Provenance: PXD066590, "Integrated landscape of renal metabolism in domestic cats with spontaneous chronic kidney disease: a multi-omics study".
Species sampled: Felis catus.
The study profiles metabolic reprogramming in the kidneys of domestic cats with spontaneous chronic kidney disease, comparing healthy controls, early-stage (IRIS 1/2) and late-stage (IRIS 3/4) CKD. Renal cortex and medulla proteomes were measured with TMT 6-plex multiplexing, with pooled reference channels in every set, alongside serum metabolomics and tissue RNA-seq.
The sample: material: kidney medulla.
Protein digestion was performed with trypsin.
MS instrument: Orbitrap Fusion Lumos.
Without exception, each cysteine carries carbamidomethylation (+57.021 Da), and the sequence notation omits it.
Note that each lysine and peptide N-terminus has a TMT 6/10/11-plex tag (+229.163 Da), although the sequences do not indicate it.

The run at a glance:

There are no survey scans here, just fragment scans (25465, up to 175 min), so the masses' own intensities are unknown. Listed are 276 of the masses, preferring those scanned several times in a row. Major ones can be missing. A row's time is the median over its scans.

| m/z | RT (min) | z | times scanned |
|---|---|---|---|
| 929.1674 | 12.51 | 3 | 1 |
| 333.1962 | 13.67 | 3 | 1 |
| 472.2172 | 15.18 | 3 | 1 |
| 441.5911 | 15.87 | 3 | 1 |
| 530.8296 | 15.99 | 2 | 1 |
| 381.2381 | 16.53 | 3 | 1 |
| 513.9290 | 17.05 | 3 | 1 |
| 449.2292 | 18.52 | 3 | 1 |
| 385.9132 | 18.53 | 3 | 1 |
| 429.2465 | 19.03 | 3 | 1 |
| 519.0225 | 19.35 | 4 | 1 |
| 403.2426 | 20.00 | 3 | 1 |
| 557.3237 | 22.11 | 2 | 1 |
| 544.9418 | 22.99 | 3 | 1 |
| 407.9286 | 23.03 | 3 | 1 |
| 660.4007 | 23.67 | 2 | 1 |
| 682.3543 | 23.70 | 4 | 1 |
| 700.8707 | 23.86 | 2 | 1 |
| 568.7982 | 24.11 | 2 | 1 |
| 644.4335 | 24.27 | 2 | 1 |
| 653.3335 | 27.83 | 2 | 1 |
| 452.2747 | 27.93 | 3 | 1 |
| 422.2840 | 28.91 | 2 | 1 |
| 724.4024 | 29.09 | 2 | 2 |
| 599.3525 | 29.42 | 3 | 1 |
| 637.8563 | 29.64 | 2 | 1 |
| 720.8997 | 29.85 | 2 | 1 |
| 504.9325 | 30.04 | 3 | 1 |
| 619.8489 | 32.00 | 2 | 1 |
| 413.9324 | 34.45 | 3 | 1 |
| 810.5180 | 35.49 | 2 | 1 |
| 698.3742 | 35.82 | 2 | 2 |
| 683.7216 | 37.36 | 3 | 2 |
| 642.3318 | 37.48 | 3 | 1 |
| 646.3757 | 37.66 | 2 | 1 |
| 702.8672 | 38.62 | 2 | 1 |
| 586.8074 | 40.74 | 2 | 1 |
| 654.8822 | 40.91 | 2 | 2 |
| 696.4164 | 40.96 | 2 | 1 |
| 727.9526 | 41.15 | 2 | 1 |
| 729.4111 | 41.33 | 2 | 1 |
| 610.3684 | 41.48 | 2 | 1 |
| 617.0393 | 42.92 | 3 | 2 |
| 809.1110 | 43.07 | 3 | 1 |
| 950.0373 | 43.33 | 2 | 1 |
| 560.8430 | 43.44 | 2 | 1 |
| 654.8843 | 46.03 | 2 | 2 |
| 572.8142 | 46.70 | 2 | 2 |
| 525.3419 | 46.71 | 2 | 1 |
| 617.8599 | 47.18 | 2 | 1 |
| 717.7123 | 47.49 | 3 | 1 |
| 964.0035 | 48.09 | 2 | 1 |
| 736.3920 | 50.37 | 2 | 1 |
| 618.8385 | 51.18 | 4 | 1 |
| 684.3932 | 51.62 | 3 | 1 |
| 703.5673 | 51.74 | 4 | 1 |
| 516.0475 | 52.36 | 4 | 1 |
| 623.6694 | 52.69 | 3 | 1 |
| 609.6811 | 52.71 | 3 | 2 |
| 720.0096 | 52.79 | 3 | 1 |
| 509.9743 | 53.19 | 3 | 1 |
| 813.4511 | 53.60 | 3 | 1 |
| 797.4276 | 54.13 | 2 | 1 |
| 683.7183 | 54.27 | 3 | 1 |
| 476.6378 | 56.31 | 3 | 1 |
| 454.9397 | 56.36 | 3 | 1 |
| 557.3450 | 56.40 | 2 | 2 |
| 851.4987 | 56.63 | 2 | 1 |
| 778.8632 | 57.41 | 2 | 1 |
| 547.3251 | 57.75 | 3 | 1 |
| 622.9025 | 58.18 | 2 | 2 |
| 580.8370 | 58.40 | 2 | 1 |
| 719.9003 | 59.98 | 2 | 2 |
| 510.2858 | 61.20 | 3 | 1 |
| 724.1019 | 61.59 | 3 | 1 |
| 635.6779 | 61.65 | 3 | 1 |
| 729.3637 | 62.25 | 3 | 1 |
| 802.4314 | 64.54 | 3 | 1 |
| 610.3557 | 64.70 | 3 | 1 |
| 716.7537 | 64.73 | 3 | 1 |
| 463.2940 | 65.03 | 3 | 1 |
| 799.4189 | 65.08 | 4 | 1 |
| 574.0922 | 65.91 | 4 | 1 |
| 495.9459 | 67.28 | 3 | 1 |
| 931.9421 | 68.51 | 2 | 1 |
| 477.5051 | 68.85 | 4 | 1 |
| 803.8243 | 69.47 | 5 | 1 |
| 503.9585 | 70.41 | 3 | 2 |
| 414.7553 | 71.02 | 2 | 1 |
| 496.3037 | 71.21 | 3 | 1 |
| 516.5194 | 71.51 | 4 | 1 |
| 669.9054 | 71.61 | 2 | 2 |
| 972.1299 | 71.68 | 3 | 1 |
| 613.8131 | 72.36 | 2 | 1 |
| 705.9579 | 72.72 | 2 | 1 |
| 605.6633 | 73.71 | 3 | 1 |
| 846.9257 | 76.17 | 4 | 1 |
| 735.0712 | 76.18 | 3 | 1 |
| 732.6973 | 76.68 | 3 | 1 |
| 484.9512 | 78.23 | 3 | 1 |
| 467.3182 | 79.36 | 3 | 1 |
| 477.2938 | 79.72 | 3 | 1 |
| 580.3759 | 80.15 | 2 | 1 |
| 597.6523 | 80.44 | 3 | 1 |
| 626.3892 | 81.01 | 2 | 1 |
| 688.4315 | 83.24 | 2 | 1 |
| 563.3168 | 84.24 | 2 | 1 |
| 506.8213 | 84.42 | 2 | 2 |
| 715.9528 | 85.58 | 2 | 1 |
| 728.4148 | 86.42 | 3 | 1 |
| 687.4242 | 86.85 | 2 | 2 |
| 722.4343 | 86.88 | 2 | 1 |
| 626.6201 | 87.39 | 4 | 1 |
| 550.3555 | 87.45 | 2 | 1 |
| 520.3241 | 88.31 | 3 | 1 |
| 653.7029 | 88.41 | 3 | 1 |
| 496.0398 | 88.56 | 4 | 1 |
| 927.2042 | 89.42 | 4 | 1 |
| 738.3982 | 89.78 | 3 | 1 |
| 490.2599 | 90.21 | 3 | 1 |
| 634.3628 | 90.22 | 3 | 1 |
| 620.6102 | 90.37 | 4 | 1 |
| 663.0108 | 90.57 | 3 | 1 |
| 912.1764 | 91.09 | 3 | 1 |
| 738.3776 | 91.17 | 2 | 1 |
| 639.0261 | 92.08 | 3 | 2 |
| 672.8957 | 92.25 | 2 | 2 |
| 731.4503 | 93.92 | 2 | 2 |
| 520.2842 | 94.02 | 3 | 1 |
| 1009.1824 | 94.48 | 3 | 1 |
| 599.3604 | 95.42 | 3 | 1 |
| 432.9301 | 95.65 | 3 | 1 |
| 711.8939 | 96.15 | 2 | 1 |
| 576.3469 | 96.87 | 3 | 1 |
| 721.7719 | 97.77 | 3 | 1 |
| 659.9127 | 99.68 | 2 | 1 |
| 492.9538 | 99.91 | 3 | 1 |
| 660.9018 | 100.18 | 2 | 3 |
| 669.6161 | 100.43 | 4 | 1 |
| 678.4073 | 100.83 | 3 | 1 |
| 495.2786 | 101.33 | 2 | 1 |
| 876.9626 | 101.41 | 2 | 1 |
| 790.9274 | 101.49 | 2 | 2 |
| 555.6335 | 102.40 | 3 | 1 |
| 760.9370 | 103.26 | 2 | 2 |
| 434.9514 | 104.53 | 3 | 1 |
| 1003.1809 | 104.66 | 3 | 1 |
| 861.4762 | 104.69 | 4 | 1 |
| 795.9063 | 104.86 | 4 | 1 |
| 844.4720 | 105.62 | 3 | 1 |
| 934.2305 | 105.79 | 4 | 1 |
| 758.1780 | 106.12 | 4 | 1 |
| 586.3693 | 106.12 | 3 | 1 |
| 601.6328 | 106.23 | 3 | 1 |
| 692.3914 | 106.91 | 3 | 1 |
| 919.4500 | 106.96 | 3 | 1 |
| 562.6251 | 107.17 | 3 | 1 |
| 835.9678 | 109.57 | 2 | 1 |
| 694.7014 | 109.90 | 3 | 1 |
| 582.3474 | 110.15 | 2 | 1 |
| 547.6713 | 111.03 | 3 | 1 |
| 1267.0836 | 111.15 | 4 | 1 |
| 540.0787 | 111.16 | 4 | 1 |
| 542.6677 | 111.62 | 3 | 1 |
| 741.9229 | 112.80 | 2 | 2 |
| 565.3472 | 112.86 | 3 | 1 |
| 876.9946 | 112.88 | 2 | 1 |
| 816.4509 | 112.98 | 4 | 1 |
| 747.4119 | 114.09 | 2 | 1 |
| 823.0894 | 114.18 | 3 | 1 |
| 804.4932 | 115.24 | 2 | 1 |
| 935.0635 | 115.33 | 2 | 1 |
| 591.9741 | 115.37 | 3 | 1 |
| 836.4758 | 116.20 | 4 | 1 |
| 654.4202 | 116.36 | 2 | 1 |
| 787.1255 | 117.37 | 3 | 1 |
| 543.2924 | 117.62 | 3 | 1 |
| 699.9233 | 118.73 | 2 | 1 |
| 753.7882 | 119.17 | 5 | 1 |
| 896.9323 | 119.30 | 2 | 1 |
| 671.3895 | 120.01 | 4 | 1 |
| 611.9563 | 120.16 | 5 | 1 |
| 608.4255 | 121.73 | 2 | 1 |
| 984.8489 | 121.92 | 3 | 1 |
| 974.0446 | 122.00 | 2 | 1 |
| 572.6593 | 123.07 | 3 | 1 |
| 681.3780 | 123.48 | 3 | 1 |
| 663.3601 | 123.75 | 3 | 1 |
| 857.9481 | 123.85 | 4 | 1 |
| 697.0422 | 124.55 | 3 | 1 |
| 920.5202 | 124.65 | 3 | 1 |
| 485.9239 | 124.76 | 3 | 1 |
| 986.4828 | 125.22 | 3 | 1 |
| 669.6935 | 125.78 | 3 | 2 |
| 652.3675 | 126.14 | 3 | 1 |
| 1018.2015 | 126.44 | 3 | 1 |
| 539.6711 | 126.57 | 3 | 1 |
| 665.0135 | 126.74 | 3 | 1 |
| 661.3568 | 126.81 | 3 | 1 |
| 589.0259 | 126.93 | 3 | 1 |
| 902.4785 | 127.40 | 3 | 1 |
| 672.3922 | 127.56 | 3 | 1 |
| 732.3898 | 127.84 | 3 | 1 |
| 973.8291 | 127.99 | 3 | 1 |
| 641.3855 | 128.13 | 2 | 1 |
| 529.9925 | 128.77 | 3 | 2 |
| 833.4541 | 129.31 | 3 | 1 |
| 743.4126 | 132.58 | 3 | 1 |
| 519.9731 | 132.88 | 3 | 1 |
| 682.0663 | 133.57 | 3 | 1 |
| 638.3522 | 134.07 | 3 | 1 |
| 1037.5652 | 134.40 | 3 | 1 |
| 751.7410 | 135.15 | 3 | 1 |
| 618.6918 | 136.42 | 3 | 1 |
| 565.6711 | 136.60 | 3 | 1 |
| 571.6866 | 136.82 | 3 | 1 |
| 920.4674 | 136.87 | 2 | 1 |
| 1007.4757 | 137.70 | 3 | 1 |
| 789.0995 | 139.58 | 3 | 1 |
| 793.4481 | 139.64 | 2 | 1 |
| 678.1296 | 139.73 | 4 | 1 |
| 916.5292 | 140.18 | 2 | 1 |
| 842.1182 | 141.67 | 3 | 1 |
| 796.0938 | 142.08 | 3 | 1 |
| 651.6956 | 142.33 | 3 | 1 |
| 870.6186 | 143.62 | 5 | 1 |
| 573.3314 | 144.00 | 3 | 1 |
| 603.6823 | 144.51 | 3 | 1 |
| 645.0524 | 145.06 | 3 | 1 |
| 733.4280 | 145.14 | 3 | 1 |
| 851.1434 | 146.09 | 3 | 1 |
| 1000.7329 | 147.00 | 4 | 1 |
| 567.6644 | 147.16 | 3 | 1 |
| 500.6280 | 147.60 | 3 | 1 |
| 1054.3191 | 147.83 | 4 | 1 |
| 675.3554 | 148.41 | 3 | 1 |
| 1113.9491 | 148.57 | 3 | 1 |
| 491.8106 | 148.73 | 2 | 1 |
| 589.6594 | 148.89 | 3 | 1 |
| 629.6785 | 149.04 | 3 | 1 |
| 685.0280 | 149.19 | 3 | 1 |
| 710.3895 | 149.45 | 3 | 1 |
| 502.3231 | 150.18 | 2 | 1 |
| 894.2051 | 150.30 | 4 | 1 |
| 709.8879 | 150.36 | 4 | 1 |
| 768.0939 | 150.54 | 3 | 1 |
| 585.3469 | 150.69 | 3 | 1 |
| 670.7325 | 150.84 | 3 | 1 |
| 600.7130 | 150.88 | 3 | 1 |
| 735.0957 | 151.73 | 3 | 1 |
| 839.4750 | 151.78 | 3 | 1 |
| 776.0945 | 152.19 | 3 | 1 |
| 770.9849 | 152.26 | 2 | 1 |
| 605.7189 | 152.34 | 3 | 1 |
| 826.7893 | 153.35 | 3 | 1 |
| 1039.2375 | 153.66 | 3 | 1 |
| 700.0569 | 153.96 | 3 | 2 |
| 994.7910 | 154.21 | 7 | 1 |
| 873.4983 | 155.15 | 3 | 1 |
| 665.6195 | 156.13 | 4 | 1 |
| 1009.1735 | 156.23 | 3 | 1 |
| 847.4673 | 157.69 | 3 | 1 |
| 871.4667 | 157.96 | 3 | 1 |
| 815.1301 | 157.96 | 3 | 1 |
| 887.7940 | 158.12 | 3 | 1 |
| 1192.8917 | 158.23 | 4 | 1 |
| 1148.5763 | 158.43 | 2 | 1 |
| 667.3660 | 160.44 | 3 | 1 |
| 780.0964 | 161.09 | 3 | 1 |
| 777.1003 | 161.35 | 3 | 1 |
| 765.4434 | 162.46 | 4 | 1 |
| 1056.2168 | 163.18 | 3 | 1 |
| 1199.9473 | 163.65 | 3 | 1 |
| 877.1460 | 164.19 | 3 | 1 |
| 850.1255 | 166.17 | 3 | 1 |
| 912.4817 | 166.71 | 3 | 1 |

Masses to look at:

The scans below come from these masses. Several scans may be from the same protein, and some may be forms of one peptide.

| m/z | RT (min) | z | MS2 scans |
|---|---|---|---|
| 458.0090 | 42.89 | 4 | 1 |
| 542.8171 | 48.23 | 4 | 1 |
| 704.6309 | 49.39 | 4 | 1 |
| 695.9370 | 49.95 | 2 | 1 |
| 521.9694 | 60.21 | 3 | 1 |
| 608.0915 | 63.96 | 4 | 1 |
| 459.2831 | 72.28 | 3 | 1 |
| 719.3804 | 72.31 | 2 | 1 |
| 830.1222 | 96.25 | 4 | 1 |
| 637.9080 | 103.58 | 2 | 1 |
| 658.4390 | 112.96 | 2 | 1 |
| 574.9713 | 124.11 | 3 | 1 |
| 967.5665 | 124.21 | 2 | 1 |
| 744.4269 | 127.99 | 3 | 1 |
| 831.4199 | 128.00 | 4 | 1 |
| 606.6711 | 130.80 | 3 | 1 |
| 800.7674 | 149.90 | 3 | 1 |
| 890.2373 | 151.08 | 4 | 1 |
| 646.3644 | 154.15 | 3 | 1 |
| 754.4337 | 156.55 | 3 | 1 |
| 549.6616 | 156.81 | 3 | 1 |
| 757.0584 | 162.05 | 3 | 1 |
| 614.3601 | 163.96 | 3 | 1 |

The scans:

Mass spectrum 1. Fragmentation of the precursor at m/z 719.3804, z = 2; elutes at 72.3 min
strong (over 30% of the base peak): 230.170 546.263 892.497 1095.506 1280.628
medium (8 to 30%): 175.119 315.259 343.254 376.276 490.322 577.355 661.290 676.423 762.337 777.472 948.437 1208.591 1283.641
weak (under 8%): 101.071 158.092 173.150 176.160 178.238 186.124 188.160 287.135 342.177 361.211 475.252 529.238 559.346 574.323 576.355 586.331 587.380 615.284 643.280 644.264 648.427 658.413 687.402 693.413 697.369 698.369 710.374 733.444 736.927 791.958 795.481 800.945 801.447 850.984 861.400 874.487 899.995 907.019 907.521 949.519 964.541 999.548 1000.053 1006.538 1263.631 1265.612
Plausible peptides:
#1 IFSVTN(deam)GGQER (99%)
Ions assigned: 546.26 [y5], 230.17 [whole tag], 892.50 [b6], 1095.51 [y10], 343.25 [b1], 315.26 [a1], 661.29 [y6], 175.12 [y1], 577.36 [b3], 948.44 [y9], 676.42 [b4], 490.32 [b2], 777.47 [b5], 762.34 [y7], 658.41 [b4-H2O], 1263.63 [b10], 1006.54 [b8], 648.43 [a4], 710.37 [prec-H2O²⁺], 529.24 [y5-NH3], 643.28 [y6-H2O], 949.52 [b7], 644.26 [y6-NH3], 287.14 [y2-NH3], 874.49 [b6-H2O], 559.35 [b3-H2O], 861.40 [y8], 101.07 [imm. Q], 158.09 [y1-NH3]

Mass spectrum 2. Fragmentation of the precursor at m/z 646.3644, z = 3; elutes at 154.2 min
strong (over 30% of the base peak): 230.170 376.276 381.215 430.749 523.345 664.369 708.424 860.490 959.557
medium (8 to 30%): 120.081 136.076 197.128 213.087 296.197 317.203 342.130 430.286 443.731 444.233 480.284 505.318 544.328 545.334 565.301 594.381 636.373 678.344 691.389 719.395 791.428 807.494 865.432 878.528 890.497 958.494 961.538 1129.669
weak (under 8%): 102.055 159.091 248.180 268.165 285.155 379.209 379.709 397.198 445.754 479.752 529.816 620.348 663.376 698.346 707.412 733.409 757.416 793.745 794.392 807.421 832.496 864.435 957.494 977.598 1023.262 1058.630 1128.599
Plausible peptides:
#1 FWDIVAITAADEK (90%)
Ions assigned: 376.28 [y1], 230.17 [whole tag], 791.43 [b4], 961.54 [b6], 678.34 [b3], 691.39 [y4], 120.08 [imm. F], 890.50 [b5], 505.32 [y2], 620.35 [y3], 102.06 [imm. E], 159.09 [imm. W]

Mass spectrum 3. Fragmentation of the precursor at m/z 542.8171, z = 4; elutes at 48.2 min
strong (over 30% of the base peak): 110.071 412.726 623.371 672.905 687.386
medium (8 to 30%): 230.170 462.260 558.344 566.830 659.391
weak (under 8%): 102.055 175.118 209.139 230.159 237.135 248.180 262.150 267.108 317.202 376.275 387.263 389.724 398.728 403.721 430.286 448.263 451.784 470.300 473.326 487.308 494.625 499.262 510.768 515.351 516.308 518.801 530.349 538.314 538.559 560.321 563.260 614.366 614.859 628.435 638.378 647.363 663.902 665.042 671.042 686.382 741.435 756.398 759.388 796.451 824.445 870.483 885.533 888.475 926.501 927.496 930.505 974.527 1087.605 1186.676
Plausible peptides:
#1 SLGAEHVLTEEQLRK (99%)
Ions assigned: 623.37 [y8²⁺], 687.39 [b5], 672.91 [y9²⁺], 412.73 [b6²⁺], 110.07 [imm. H], 566.83 [y7²⁺], 558.34 [b4], 230.17 [whole tag], 659.39 [a5], 462.26 [b7²⁺], 487.31 [b3], 494.63 [y10³⁺], 376.28 [y1], 451.78 [y5²⁺], 741.44 [y10²⁺], 530.35 [a4], 515.35 [y2-NH3], 824.45 [b6], 387.26 [y4²⁺], 516.31 [y6²⁺], 209.14 [int HV-CO], 628.44 [y3-NH3], 888.48 [b14-NH3²⁺], 614.37 [y8-H2O²⁺], 430.29 [b2], 538.31 [prec-H2O⁴⁺], 102.06 [imm. E], 267.11 [int EH], 403.72 [b6-H2O²⁺], 317.20 [b1], 518.80 [b8²⁺], 560.32 [b9-H2O²⁺], 796.45 [a6], 614.86 [y8-NH3²⁺], 237.14 [int HV], 663.90 [y9-H2O²⁺], 885.53 [y5-NH3], 538.56 [prec-NH3⁴⁺]

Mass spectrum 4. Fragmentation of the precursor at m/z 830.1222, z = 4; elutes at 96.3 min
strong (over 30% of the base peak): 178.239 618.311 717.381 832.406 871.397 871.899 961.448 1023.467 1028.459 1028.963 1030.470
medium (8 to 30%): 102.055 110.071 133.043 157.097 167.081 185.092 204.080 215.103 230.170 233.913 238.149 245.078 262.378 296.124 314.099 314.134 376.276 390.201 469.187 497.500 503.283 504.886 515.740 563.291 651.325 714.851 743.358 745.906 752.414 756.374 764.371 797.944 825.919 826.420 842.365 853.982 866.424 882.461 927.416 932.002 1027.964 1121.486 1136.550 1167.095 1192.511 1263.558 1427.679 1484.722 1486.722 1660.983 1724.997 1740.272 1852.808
Plausible peptides:
#1 CIDVDECAAPSEPCGPGHLCVNSPGSFR (99%)
Ions assigned: 832.41 [b5], 871.90 [y16²⁺ iso1], 717.38 [b4], 618.31 [b3], 871.40 [y16²⁺], 1023.47 [y9], 961.45 [b6], 563.29 [y5], 133.04 [imm. C(cam)], 296.12 [int PSE-H2O], 1136.55 [y10], 390.20 [b1], 927.42 [y17-NH3²⁺], 230.17 [whole tag], 314.13 [int PSE], 1192.51 [b8], 1427.68 [y13], 1121.49 [b7], 764.37 [y7], 157.10 [int PS-CO], 245.08 [int DE], 167.08 [int PS-H2O], 1027.96 [y19²⁺], 102.06 [imm. E], 1263.56 [b9], 1484.72 [y14], 503.28 [b2], 1852.81 [y17-H2O], 110.07 [imm. H], 215.10 [int DV], 469.19 [int PCGPG], 185.09 [int PS]

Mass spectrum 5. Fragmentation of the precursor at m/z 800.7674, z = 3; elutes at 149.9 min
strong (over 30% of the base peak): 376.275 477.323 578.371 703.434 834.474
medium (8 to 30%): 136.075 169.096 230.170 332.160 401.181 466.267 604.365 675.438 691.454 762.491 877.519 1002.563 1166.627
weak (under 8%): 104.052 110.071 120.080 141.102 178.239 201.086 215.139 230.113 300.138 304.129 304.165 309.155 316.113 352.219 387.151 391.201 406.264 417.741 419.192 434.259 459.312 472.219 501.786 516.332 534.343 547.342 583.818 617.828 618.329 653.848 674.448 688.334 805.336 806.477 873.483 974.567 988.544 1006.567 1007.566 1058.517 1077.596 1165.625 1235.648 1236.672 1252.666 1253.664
Plausible peptides:
#1 GFLGVMPAYSAAEDALTTK (99%)
Ions assigned: 834.47 [b6], 703.43 [b5], 578.37 [y3], 477.32 [y2], 376.28 [y1], 1002.56 [b8], 691.45 [y4], 136.08 [imm. Y], 604.37 [b4], 230.17 [whole tag], 762.49 [y5], 169.10 [int PA], 877.52 [y6], 675.44 [a5], 1166.63 [b9 iso1], 332.16 [int PAY], 1165.63 [b9], 316.11 [int AED], 104.05 [imm. M], 1077.60 [y8], 806.48 [a6], 419.19 [int PAYS], 1006.57 [y7], 201.09 [int AE], 141.10 [int PA-CO], 434.26 [b2], 547.34 [b3], 387.15 [int AAED], 230.11 [int SAA], 300.14 [int MPA], 1252.67 [b10], 120.08 [imm. F], 406.26 [a2], 974.57 [a8], 215.14 [int LT], 988.54 [y7-H2O], 459.31 [y2-H2O]

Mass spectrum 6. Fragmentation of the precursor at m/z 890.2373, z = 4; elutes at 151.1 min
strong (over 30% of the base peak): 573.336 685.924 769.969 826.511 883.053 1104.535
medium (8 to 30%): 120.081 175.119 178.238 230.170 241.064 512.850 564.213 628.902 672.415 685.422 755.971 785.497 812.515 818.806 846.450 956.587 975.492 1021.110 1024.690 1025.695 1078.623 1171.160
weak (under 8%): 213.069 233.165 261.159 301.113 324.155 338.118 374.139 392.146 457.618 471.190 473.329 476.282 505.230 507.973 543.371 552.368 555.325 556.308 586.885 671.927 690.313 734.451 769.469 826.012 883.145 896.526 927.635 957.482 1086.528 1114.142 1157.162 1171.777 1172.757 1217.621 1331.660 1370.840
Plausible peptides:
#1 LSLELGGKNPAIIFEDANLEECIPTTVR (99%)
Ions assigned: 826.51 [b12²⁺], 769.97 [b11²⁺], 883.05 [b13²⁺], 573.34 [y5], 685.92 [b9²⁺], 1104.54 [y9], 975.49 [y8], 1078.62 [b16²⁺], 846.45 [y7], 1171.16 [b18²⁺], 672.42 [b4], 230.17 [whole tag], 120.08 [imm. F], 1021.11 [b15²⁺], 956.59 [b14²⁺], 628.90 [b8²⁺], 175.12 [y1], 785.50 [b5], 1331.66 [y11], 1217.62 [y10], 734.45 [b10²⁺], 543.37 [b3], 556.31 [y5-NH3], 555.33 [y5-H2O], 476.28 [y4], 261.16 [int IF], 1114.14 [b17²⁺], 392.15 [int FED], 1086.53 [y9-H2O], 233.17 [int IF-CO], 505.23 [int IFED], 1370.84 [b9], 301.11 [int DAN], 957.48 [y8-H2O]

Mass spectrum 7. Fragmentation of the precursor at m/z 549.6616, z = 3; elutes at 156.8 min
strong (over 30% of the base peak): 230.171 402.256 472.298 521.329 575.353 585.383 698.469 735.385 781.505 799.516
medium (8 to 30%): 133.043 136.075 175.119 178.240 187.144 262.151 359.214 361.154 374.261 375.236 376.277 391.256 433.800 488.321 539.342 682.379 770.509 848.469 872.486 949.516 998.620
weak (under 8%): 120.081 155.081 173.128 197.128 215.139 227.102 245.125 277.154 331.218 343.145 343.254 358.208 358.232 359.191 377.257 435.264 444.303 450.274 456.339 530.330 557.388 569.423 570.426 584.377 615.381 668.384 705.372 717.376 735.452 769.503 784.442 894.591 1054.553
Plausible peptides:
#1 ELIITLCSLISR (99%)
Ions assigned: 735.39 [y6], 585.38 [b3], 575.35 [y5], 698.47 [b4], 472.30 [b2], 799.52 [b5], 781.51 [b5-H2O], 230.17 [whole tag], 848.47 [y7], 949.52 [y8], 375.24 [y3], 488.32 [y4], 133.04 [imm. C(cam)], 359.21 [b1], 262.15 [y2], 187.14 [int IT-CO], 175.12 [y1], 361.15 [int LCS], 557.39 [a3], 197.13 [int IT-H2O], 358.21 [y3-NH3], 894.59 [b6-H2O], 717.38 [y6-H2O], 444.30 [a2], 245.13 [y2-NH3], 343.15 [int LCS-H2O], 331.22 [a1], 359.19 [y6-H2O²⁺], 215.14 [int IT]

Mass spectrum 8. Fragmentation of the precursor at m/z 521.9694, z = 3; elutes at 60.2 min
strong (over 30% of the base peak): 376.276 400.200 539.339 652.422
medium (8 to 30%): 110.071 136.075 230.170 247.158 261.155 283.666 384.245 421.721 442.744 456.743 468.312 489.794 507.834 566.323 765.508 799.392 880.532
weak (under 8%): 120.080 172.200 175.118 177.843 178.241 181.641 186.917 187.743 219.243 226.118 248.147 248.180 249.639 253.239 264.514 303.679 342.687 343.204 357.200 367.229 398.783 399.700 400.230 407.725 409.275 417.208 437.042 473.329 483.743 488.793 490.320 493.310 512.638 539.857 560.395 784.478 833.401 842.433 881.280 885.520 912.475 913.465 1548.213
Plausible peptides:
#1 PGHYDILYK (99%)
Ions assigned: 400.20 [b5²⁺], 539.34 [y2], 652.42 [y3], 376.28 [y1], 230.17 [whole tag], 261.16 [b3²⁺], 799.39 [b5], 110.07 [imm. H], 136.08 [imm. Y], 456.74 [b6²⁺], 880.53 [y5], 384.25 [b2], 765.51 [y4], 342.69 [b4²⁺], 493.31 [a3], 912.48 [b6]

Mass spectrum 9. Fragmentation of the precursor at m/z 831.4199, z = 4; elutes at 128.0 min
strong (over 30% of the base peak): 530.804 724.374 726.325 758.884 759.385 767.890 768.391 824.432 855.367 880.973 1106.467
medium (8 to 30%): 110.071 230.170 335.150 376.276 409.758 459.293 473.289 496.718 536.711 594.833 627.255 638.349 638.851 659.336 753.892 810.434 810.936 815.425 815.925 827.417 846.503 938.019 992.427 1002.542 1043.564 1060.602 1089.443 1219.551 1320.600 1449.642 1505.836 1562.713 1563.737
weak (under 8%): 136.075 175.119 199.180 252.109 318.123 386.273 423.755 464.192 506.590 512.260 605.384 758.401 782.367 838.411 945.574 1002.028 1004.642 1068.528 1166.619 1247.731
Plausible peptides:
#1 RPVTYVDQSGDSIIIETLNHEVYECR (99%)
Ions assigned: 768.39 [b12²⁺ iso1], 767.89 [b12²⁺], 530.80 [b7²⁺], 724.37 [b11²⁺], 824.43 [b13²⁺], 880.97 [b14²⁺], 855.37 [y6], 759.39 [b12-H2O²⁺ iso1], 758.88 [b12-H2O²⁺], 1106.47 [y8], 726.33 [y5], 992.43 [y7], 335.15 [y2], 815.93 [b13-NH3²⁺], 627.26 [y4], 815.43 [b13-H2O²⁺], 110.07 [imm. H], 1449.64 [y11], 496.72 [y7²⁺], 594.83 [b8²⁺], 1320.60 [y10], 1219.55 [y9], 1089.44 [y8-NH3], 230.17 [whole tag], 473.29 [b6²⁺], 1060.60 [b7], 846.50 [b5], 1043.56 [b7-NH3], 638.85 [b9²⁺ iso1], 638.35 [b9²⁺], 1002.03 [b16²⁺], 175.12 [y1], 838.41 [y13²⁺], 252.11 [int NH], 423.76 [b5²⁺], 386.27 [b1], 318.12 [y2-NH3], 136.08 [imm. Y], 945.57 [b6], 464.19 [y3]

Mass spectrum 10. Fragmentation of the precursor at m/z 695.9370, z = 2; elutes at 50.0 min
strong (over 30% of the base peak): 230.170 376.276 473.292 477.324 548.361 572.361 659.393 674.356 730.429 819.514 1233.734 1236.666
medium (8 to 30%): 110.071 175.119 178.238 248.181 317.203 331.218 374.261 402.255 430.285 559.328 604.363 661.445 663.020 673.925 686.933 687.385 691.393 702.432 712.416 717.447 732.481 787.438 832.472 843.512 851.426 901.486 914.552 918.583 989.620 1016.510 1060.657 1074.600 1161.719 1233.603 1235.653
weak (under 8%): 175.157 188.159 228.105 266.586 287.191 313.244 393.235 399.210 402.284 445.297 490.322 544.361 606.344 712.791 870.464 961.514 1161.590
Plausible peptides:
#1 TAAVSAIATK (99%)
Ions assigned: 230.17 [whole tag], 819.51 [y6], 473.29 [b3], 376.28 [y1], 548.36 [y3], 572.36 [b4], 730.43 [b6], 477.32 [y2], 659.39 [b5], 402.26 [b2], 843.51 [b7], 331.22 [b1], 1060.66 [y9], 686.93 [prec-H2O²⁺], 918.58 [y7], 732.48 [y5], 661.45 [y4], 989.62 [y8], 914.55 [b8], 712.42 [b6-H2O], 702.43 [a6], 374.26 [a2], 445.30 [a3]

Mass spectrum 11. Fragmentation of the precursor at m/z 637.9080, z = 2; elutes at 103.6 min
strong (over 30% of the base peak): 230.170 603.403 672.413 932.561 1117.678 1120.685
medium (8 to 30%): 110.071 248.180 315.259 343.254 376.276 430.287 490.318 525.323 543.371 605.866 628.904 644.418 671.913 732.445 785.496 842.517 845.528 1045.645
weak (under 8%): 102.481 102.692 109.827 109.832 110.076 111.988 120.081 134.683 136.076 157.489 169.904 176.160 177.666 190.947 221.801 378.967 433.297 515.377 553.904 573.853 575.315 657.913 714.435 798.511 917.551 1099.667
Relative to scan 6, this peptide measures about 2283.12 Da lighter. The peaks in common include that scan's b3, b4 and b5.
Plausible peptides:
#1 LSLELGGK (99%)
Ions assigned: 230.17 [whole tag], 672.41 [b4], 932.56 [y7], 603.40 [y4], 490.32 [y3], 343.25 [b1], 430.29 [b2], 732.45 [y5], 315.26 [a1], 376.28 [y1], 543.37 [b3], 842.52 [b6], 845.53 [y6], 785.50 [b5], 628.90 [prec-H2O²⁺], 644.42 [a4], 515.38 [a3], 433.30 [y2], 714.44 [y5-H2O]

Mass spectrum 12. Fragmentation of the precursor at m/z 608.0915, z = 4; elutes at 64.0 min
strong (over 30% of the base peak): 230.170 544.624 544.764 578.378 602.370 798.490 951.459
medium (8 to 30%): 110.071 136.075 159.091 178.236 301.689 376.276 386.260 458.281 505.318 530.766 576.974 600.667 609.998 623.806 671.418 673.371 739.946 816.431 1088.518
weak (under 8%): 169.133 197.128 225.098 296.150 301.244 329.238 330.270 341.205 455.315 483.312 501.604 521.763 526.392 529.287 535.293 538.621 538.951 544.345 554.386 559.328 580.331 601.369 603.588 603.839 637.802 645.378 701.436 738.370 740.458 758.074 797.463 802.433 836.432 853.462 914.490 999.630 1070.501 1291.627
Plausible peptides:
#1 VETNYDHWKPVPEK (99%)
Ions assigned: 602.37 [y3], 951.46 [b6], 544.62 [b9³⁺], 230.17 [whole tag], 798.49 [y5], 544.76 [b7²⁺], 578.38 [y6²⁺], 110.07 [imm. H], 671.42 [y7²⁺], 376.28 [y1], 610.00 [b11³⁺], 673.37 [b4], 816.43 [b9²⁺], 136.08 [imm. Y], 159.09 [imm. W], 739.95 [y8²⁺], 1088.52 [b7], 458.28 [b2], 505.32 [y2], 576.97 [b10³⁺], 301.69 [y3²⁺], 836.43 [b5], 559.33 [b3], 637.80 [b8²⁺], 554.39 [int KPV], 169.13 [int PV-CO], 544.35 [int WK], 329.24 [b1], 701.44 [y4], 603.59 [prec-H2O⁴⁺], 1070.50 [b7-H2O], 603.84 [prec-NH3⁴⁺], 455.32 [int KP], 197.13 [int PV], 914.49 [b11²⁺], 645.38 [a4], 797.46 [y9²⁺], 301.24 [a1]

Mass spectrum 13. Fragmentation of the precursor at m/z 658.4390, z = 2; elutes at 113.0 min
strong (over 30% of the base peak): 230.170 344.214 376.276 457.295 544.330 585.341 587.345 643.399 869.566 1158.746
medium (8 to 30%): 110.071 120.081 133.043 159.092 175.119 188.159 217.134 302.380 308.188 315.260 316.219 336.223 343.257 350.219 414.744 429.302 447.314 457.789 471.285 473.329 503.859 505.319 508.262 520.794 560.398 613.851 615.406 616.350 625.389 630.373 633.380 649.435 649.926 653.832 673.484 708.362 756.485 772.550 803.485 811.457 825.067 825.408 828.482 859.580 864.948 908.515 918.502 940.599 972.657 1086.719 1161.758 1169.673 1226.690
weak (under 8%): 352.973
Plausible peptides:
#1 NLSVILAK (99%)
Ions assigned: 230.17 [whole tag], 376.28 [y1], 643.40 [b4], 344.21 [b1], 544.33 [b3], 869.57 [b6], 457.30 [b2], 447.31 [y2], 756.49 [b5], 859.58 [y6], 560.40 [y3], 673.48 [y4], 772.55 [y5], 649.44 [prec-H2O²⁺], 649.93 [prec-NH3²⁺], 625.39 [b4-H2O], 940.60 [b7], 429.30 [a2], 615.41 [a4], 316.22 [a1]

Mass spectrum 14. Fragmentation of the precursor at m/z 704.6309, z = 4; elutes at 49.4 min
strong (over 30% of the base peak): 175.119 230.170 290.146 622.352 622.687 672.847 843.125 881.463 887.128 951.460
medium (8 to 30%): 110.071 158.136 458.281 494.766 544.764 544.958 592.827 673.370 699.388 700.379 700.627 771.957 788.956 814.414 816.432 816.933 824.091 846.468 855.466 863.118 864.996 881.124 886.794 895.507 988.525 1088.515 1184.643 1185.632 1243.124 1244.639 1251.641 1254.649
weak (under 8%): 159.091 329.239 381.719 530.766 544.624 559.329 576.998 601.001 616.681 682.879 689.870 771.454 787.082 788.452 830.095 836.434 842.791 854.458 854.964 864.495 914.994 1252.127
Compared with scan 12, the neutral mass is about 386.16 Da heavier. The peaks in common include scan 12's b3, b4, b5, b6, b7, b7²⁺, b9²⁺ and b9³⁺. Shifted by that mass, divided by the ion's charge: that scan's y3 to 988.53 (y6 here), y3²⁺ to 494.77 (y6²⁺ here), y5 to 1184.64 (y8 here), y6²⁺ to 771.45 (y9²⁺ here), y7²⁺ to 864.50 (y10²⁺ here).
Plausible peptides:
#1 VETNYDHWKPVPEKDDR (99%)
Ions assigned: 622.69 [y11³⁺ iso1], 951.46 [b6], 290.15 [y2], 881.46 [b16³⁺ iso1], 230.17 [whole tag], 622.35 [y11³⁺], 175.12 [y1], 700.38 [prec-NH3⁴⁺], 816.93 [b9²⁺ iso1], 1184.64 [y8], 110.07 [imm. H], 881.12 [b16³⁺], 700.63 [prec-NH3⁴⁺ iso1], 592.83 [y8²⁺], 816.43 [b9²⁺], 544.96 [b9³⁺ iso1], 988.53 [y6], 673.37 [b4], 544.76 [b7²⁺], 771.96 [y9²⁺ iso1], 1088.52 [b7], 895.51 [int PVPEKD], 458.28 [b2], 494.77 [y6²⁺], 814.41 [int PEKDD], 699.39 [int PEKD], 836.43 [b5], 544.62 [b9³⁺], 771.45 [y9²⁺], 329.24 [b1], 842.79 [b15³⁺], 159.09 [imm. W], 559.33 [b3], 381.72 [y4²⁺], 864.50 [y10²⁺]

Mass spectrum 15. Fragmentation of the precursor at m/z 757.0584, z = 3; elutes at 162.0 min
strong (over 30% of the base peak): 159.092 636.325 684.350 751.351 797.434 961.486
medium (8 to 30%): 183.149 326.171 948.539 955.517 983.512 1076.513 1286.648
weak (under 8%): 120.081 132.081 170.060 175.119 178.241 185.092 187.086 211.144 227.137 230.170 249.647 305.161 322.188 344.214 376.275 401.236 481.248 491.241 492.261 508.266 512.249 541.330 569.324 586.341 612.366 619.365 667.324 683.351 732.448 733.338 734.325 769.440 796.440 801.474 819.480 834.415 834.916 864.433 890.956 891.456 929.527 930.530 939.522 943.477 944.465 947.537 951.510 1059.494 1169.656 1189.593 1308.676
Plausible peptides:
#1 NGPADIWPLDPLN(deam)GAWFR (99%)
Ions assigned: 684.35 [b5], 961.49 [y8], 797.43 [b6], 159.09 [imm. W], 636.33 [y5], 751.35 [y6], 983.51 [b7], 326.17 [int PLD], 183.15 [int PL-CO], 1076.51 [y9], 1286.65 [y11], 955.52 [a7], 211.14 [int PL], 401.24 [b2], 769.44 [a6], 864.43 [y7], 230.17 [whole tag], 344.21 [b1], 569.32 [b4], 175.12 [y1], 1189.59 [y10], 667.32 [b5-NH3], 481.25 [y8²⁺], 734.33 [y6-NH3], 944.47 [y8-NH3], 305.16 [y2-NH3], 120.08 [imm. F], 491.24 [y3-NH3], 512.25 [int DIWP], 1308.68 [b10], 322.19 [y2], 541.33 [a4], 1059.49 [y9-NH3], 508.27 [y3]

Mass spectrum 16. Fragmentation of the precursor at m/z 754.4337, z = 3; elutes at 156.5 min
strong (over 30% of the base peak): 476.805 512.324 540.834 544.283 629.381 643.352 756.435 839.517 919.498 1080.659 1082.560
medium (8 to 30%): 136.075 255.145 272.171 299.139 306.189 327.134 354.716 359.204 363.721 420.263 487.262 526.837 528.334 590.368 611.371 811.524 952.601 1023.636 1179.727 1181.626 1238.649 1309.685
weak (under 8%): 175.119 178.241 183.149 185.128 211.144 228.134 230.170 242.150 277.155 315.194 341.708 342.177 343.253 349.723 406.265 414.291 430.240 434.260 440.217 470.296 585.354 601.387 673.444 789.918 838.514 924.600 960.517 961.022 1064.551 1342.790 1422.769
Plausible peptides:
#1 LANTPLIAGVYYIVGGASPR (99%)
Ions assigned: 839.52 [b6], 629.38 [b4], 544.28 [y6], 1082.56 [y10], 643.35 [y7], 919.50 [y9], 1080.66 [b9], 756.44 [y8], 1238.65 [y12], 136.08 [imm. Y], 952.60 [b7], 611.37 [b4-H2O], 487.26 [y5], 1179.73 [b10], 1309.69 [y13], 255.15 [y2-NH3], 528.33 [b3], 811.52 [a6], 1023.64 [b8], 272.17 [y2], 327.13 [int YY], 359.20 [y3], 1181.63 [y11], 299.14 [int YY-CO], 1342.79 [b11], 601.39 [a4], 211.14 [int PL], 230.17 [whole tag], 242.15 [int IAG], 414.29 [b2], 175.12 [y1], 342.18 [y3-NH3], 183.15 [int PL-CO], 185.13 [int IA], 343.25 [b1], 440.22 [int YYI], 924.60 [a7], 430.24 [y4], 277.16 [int YI], 228.13 [int AGV], 1422.77 [y14], 1064.55 [y10-H2O]

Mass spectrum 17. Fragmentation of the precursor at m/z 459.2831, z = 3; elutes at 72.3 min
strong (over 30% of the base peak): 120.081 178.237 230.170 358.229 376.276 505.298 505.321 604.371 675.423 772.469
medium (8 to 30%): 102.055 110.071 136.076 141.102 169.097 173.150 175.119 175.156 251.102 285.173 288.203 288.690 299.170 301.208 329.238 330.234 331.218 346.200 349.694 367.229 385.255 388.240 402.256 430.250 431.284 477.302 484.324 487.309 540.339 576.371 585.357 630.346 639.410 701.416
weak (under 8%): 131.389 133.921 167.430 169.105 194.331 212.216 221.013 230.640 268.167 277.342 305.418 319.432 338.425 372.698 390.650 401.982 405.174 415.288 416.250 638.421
Plausible peptides:
#1 QFVPAVEK (99%)
Ions assigned: 604.37 [b3], 358.23 [b1], 230.17 [whole tag], 505.30 [b2], 376.28 [y1], 772.47 [b5], 120.08 [imm. F], 505.32 [y2], 675.42 [y4], 477.30 [a2], 169.10 [int PA], 141.10 [int PA-CO], 576.37 [a3], 487.31 [y2-H2O], 330.23 [a1], 102.06 [imm. E], 701.42 [b4], 268.17 [int VPA]

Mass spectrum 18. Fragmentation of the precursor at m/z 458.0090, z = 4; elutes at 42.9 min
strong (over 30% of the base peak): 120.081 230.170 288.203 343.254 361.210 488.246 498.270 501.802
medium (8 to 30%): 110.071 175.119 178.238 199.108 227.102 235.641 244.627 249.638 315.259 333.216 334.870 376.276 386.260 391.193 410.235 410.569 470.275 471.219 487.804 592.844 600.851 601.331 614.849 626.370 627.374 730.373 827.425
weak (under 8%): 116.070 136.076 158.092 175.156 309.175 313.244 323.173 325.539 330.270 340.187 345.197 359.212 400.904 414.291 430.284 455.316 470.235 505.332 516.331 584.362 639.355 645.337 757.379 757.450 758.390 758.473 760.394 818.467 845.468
Plausible peptides:
#1 MHFKPELPSER (99%)
Ions assigned: 230.17 [whole tag], 501.80 [b4²⁺], 488.25 [y4], 498.27 [b2], 120.08 [imm. F], 361.21 [b1], 827.43 [y7], 175.12 [y1], 227.10 [int PE], 614.85 [b6²⁺], 110.07 [imm. H], 601.33 [y5], 199.11 [int PE-CO], 334.87 [b4³⁺], 391.19 [y3], 730.37 [y6], 592.84 [y8²⁺], 249.64 [b2²⁺], 470.28 [a2], 244.63 [y4²⁺], 471.22 [y4-NH3], 410.57 [b6³⁺ iso1], 410.24 [b6³⁺], 333.22 [a1], 505.33 [int FK], 645.34 [b3], 158.09 [y1-NH3], 455.32 [int KP], 470.24 [y4-H2O], 340.19 [int PEL], 584.36 [int KPE], 323.17 [b3²⁺]

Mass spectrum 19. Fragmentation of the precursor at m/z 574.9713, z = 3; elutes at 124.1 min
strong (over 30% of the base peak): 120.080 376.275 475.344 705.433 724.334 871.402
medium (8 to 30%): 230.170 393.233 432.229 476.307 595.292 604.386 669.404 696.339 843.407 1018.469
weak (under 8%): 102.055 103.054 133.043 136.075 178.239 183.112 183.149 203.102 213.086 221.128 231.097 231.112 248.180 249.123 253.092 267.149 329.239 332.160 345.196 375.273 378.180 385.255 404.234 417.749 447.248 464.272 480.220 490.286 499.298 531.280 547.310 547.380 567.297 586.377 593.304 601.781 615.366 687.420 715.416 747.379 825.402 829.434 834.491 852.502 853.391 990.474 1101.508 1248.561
Plausible peptides:
#1 DSYEFFTEVK (99%)
Ions assigned: 724.33 [b4], 120.08 [imm. F], 376.28 [y1], 871.40 [b5], 475.34 [y2], 705.43 [y4], 604.39 [y3], 595.29 [b3], 230.17 [whole tag], 843.41 [a5], 696.34 [a4], 432.23 [b2], 1018.47 [b6], 567.30 [a3], 231.11 [int FT-H2O], 852.50 [y5], 586.38 [y3-H2O], 231.10 [int TE], 203.10 [int TE-CO], 136.08 [imm. Y], 1101.51 [b7-H2O], 345.20 [b1], 834.49 [y5-H2O], 102.06 [imm. E], 990.47 [a6], 249.12 [int FT], 417.75 [y5-H2O²⁺], 853.39 [b5-H2O], 404.23 [a2], 1248.56 [b8], 221.13 [int FT-CO], 687.42 [y4-H2O], 213.09 [int TE-H2O]

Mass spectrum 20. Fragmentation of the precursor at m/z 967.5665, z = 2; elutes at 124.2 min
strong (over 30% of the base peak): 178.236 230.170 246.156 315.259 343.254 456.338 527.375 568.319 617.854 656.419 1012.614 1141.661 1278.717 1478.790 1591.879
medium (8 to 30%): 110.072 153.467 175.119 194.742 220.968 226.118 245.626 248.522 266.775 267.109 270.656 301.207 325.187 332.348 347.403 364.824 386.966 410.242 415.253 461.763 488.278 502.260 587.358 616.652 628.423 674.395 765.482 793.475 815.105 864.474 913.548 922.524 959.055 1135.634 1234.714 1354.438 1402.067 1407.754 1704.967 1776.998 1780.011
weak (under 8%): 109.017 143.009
Plausible peptides:
#1 LLAEHEVNVLVLEAR (99%)
Ions assigned: 230.17 [whole tag], 1278.72 [y11], 617.85 [b9²⁺], 343.25 [b1], 656.42 [b4], 1478.79 [y13], 456.34 [b2], 246.16 [y2], 568.32 [b8²⁺], 1591.88 [y14], 1141.66 [y10], 1012.61 [y9], 527.38 [b3], 315.26 [a1], 922.52 [b6], 913.55 [y8], 175.12 [y1], 793.48 [b5], 1407.75 [y12], 674.40 [b10²⁺], 1135.63 [b8], 959.06 [prec-NH3²⁺], 628.42 [a4], 765.48 [a5], 488.28 [y4], 267.11 [int EH], 110.07 [imm. H]

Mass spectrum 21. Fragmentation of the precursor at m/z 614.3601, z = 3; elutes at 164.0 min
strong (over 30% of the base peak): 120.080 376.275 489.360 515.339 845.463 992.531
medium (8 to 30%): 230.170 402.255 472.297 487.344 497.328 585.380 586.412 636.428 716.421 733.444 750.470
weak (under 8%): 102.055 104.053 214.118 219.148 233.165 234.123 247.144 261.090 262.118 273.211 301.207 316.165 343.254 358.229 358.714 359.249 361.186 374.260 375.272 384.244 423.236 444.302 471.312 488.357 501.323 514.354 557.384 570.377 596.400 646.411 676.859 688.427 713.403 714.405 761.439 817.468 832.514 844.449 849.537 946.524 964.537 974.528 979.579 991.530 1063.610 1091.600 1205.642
Plausible peptides:
#1 LEIMEFVNFLK (99%)
Ions assigned: 845.46 [b5], 376.28 [y1], 120.08 [imm. F], 489.36 [y2], 992.53 [b6], 750.47 [y4], 716.42 [b4], 585.38 [b3], 636.43 [y3], 472.30 [b2], 230.17 [whole tag], 733.44 [y4-NH3], 817.47 [a5], 964.54 [a6], 1091.60 [b7], 234.12 [int NF-CO], 1205.64 [b8], 849.54 [y5], 832.51 [y5-NH3], 343.25 [b1], 104.05 [imm. M], 214.12 [int VN], 102.06 [imm. E], 219.15 [int FV-CO], 557.38 [a3], 262.12 [int NF], 261.09 [int ME], 444.30 [a2], 974.53 [b6-H2O], 1063.61 [a7], 361.19 [int FVN], 688.43 [a4], 979.58 [y6-NH3], 247.14 [int FV], 359.25 [y1-NH3]

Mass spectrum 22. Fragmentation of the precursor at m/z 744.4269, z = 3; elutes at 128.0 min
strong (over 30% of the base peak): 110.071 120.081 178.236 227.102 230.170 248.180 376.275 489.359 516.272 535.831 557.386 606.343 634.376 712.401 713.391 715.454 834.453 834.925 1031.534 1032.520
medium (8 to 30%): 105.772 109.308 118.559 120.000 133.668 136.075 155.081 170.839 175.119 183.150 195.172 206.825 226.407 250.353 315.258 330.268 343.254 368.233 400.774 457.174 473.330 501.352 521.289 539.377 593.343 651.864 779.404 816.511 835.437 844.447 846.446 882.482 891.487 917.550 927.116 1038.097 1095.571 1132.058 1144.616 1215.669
Plausible peptides:
#1 YGALPDQGIAVTTPELK (99%)
Ions assigned: 1031.53 [b8], 230.17 [whole tag], 634.38 [b4], 376.28 [y1], 715.45 [y4], 489.36 [y2], 1144.62 [b9], 136.08 [imm. Y], 521.29 [b3], 917.55 [y6]

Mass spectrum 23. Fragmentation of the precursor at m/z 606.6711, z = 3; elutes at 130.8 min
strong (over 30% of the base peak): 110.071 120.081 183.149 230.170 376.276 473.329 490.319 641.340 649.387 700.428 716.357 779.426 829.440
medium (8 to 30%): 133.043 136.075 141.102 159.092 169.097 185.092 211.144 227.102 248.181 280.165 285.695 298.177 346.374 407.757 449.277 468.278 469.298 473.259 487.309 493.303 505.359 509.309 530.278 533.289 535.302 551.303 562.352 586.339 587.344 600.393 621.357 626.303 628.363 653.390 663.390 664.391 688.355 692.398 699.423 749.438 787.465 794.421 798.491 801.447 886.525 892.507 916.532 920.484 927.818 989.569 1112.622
Plausible peptides:
#1 QN(deam)GWLPISAMNK (95%)
#2 Q(deam)NGWLPISAMNK (5%)
Ions assigned for the leading candidate: 376.28 [y1], 829.44 [b5], 230.17 [whole tag], 716.36 [b4], 779.43 [y5], 490.32 [y2], 621.36 [y3], 801.45 [a5], 530.28 [b3], 280.17 [int PIS-H2O], 989.57 [y7], 692.40 [y4], 159.09 [imm. W], 473.26 [b2], 298.18 [int PIS], 892.51 [y6]

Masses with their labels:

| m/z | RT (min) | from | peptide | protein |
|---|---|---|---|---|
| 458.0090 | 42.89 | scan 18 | MHFKPELPSER | MAOA |
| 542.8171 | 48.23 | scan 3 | SLGAEHVLTEEQLRK | MECR |
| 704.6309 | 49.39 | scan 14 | VETNYDHWKPVPEKDDR | NAAA |
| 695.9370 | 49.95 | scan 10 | TAAVSAIATK | CRYM |
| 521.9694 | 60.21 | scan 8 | PGHYDILYK | OTUB1 |
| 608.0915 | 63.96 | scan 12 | VETNYDHWKPVPEK | NAAA |
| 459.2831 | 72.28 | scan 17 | QFVPAVEK | GFM1 |
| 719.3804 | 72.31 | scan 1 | IFSVTN(deam)GGQER | MAOA |
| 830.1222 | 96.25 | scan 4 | CIDVDECAAPSEPCGPGHLCVNSPGSFR | FBLN1 |
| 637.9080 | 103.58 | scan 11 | LSLELGGK | ALDH8A1 |
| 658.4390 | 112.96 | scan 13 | NLSVILAK | LRPAP1 |
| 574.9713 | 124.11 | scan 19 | DSYEFFTEVK | ALDH8A1 |
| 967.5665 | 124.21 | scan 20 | LLAEHEVNVLVLEAR | MAOA |
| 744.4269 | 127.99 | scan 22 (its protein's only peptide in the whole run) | YGALPDQGIAVTTPELK | IGBP1 (rests on one peptide) |
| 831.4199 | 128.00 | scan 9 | RPVTYVDQSGDSIIIETLNHEVYECR | MAOA |
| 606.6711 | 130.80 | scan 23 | QN(deam)GWLPISAMNK (site uncertain) | NDUFV2 |
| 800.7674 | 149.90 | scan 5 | GFLGVMPAYSAAEDALTTK | CRYM |
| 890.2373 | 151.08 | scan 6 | LSLELGGKNPAIIFEDANLEECIPTTVR | ALDH8A1 |
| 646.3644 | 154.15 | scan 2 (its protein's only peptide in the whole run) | FWDIVAITAADEK | FPGT (rests on one peptide) |
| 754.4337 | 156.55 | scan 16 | LANTPLIAGVYYIVGGASPR | NAAA |
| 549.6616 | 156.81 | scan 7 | ELIITLCSLISR | MECR |
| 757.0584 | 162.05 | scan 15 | NGPADIWPLDPLN(deam)GAWFR | NAAA |
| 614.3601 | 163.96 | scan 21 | LEIMEFVNFLK | AFG3L2 |

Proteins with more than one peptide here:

- Scans 1, 9, 18 and 20: 4 peptides of Amine oxidase (MAOA, A0ABI7VU70). These scans cover residues 630-644, 806-816, 841-866 and 880-890 of its 1178 residues.
- Scans 3 and 7: 2 peptides of Enoyl-[acyl-carrier-protein] reductase, mitochondrial (MECR, A0ABI8A2H0). These scans cover residues 154-168 and 250-261 of its 298 residues.
- Scans 5 and 10: 2 peptides of Ketimine reductase mu-crystallin (CRYM, A0ABI7YTM2). These scans cover residues 57-75 and 120-129 of its 314 residues.
- Scans 6, 11 and 19: 3 peptides of Aldehyde dehydrogenase domain-containing protein (ALDH8A1, A0ABI7X8L8). These scans cover residues 281-308 and 503-512 of its 518 residues.
- Scans 12, 14, 15 and 16: 4 peptides of N-acylethanolamine-hydrolyzing acid amidase (NAAA, A0ABI7X3P4). These scans cover residues 236-255 and 265-299 of its 357 residues.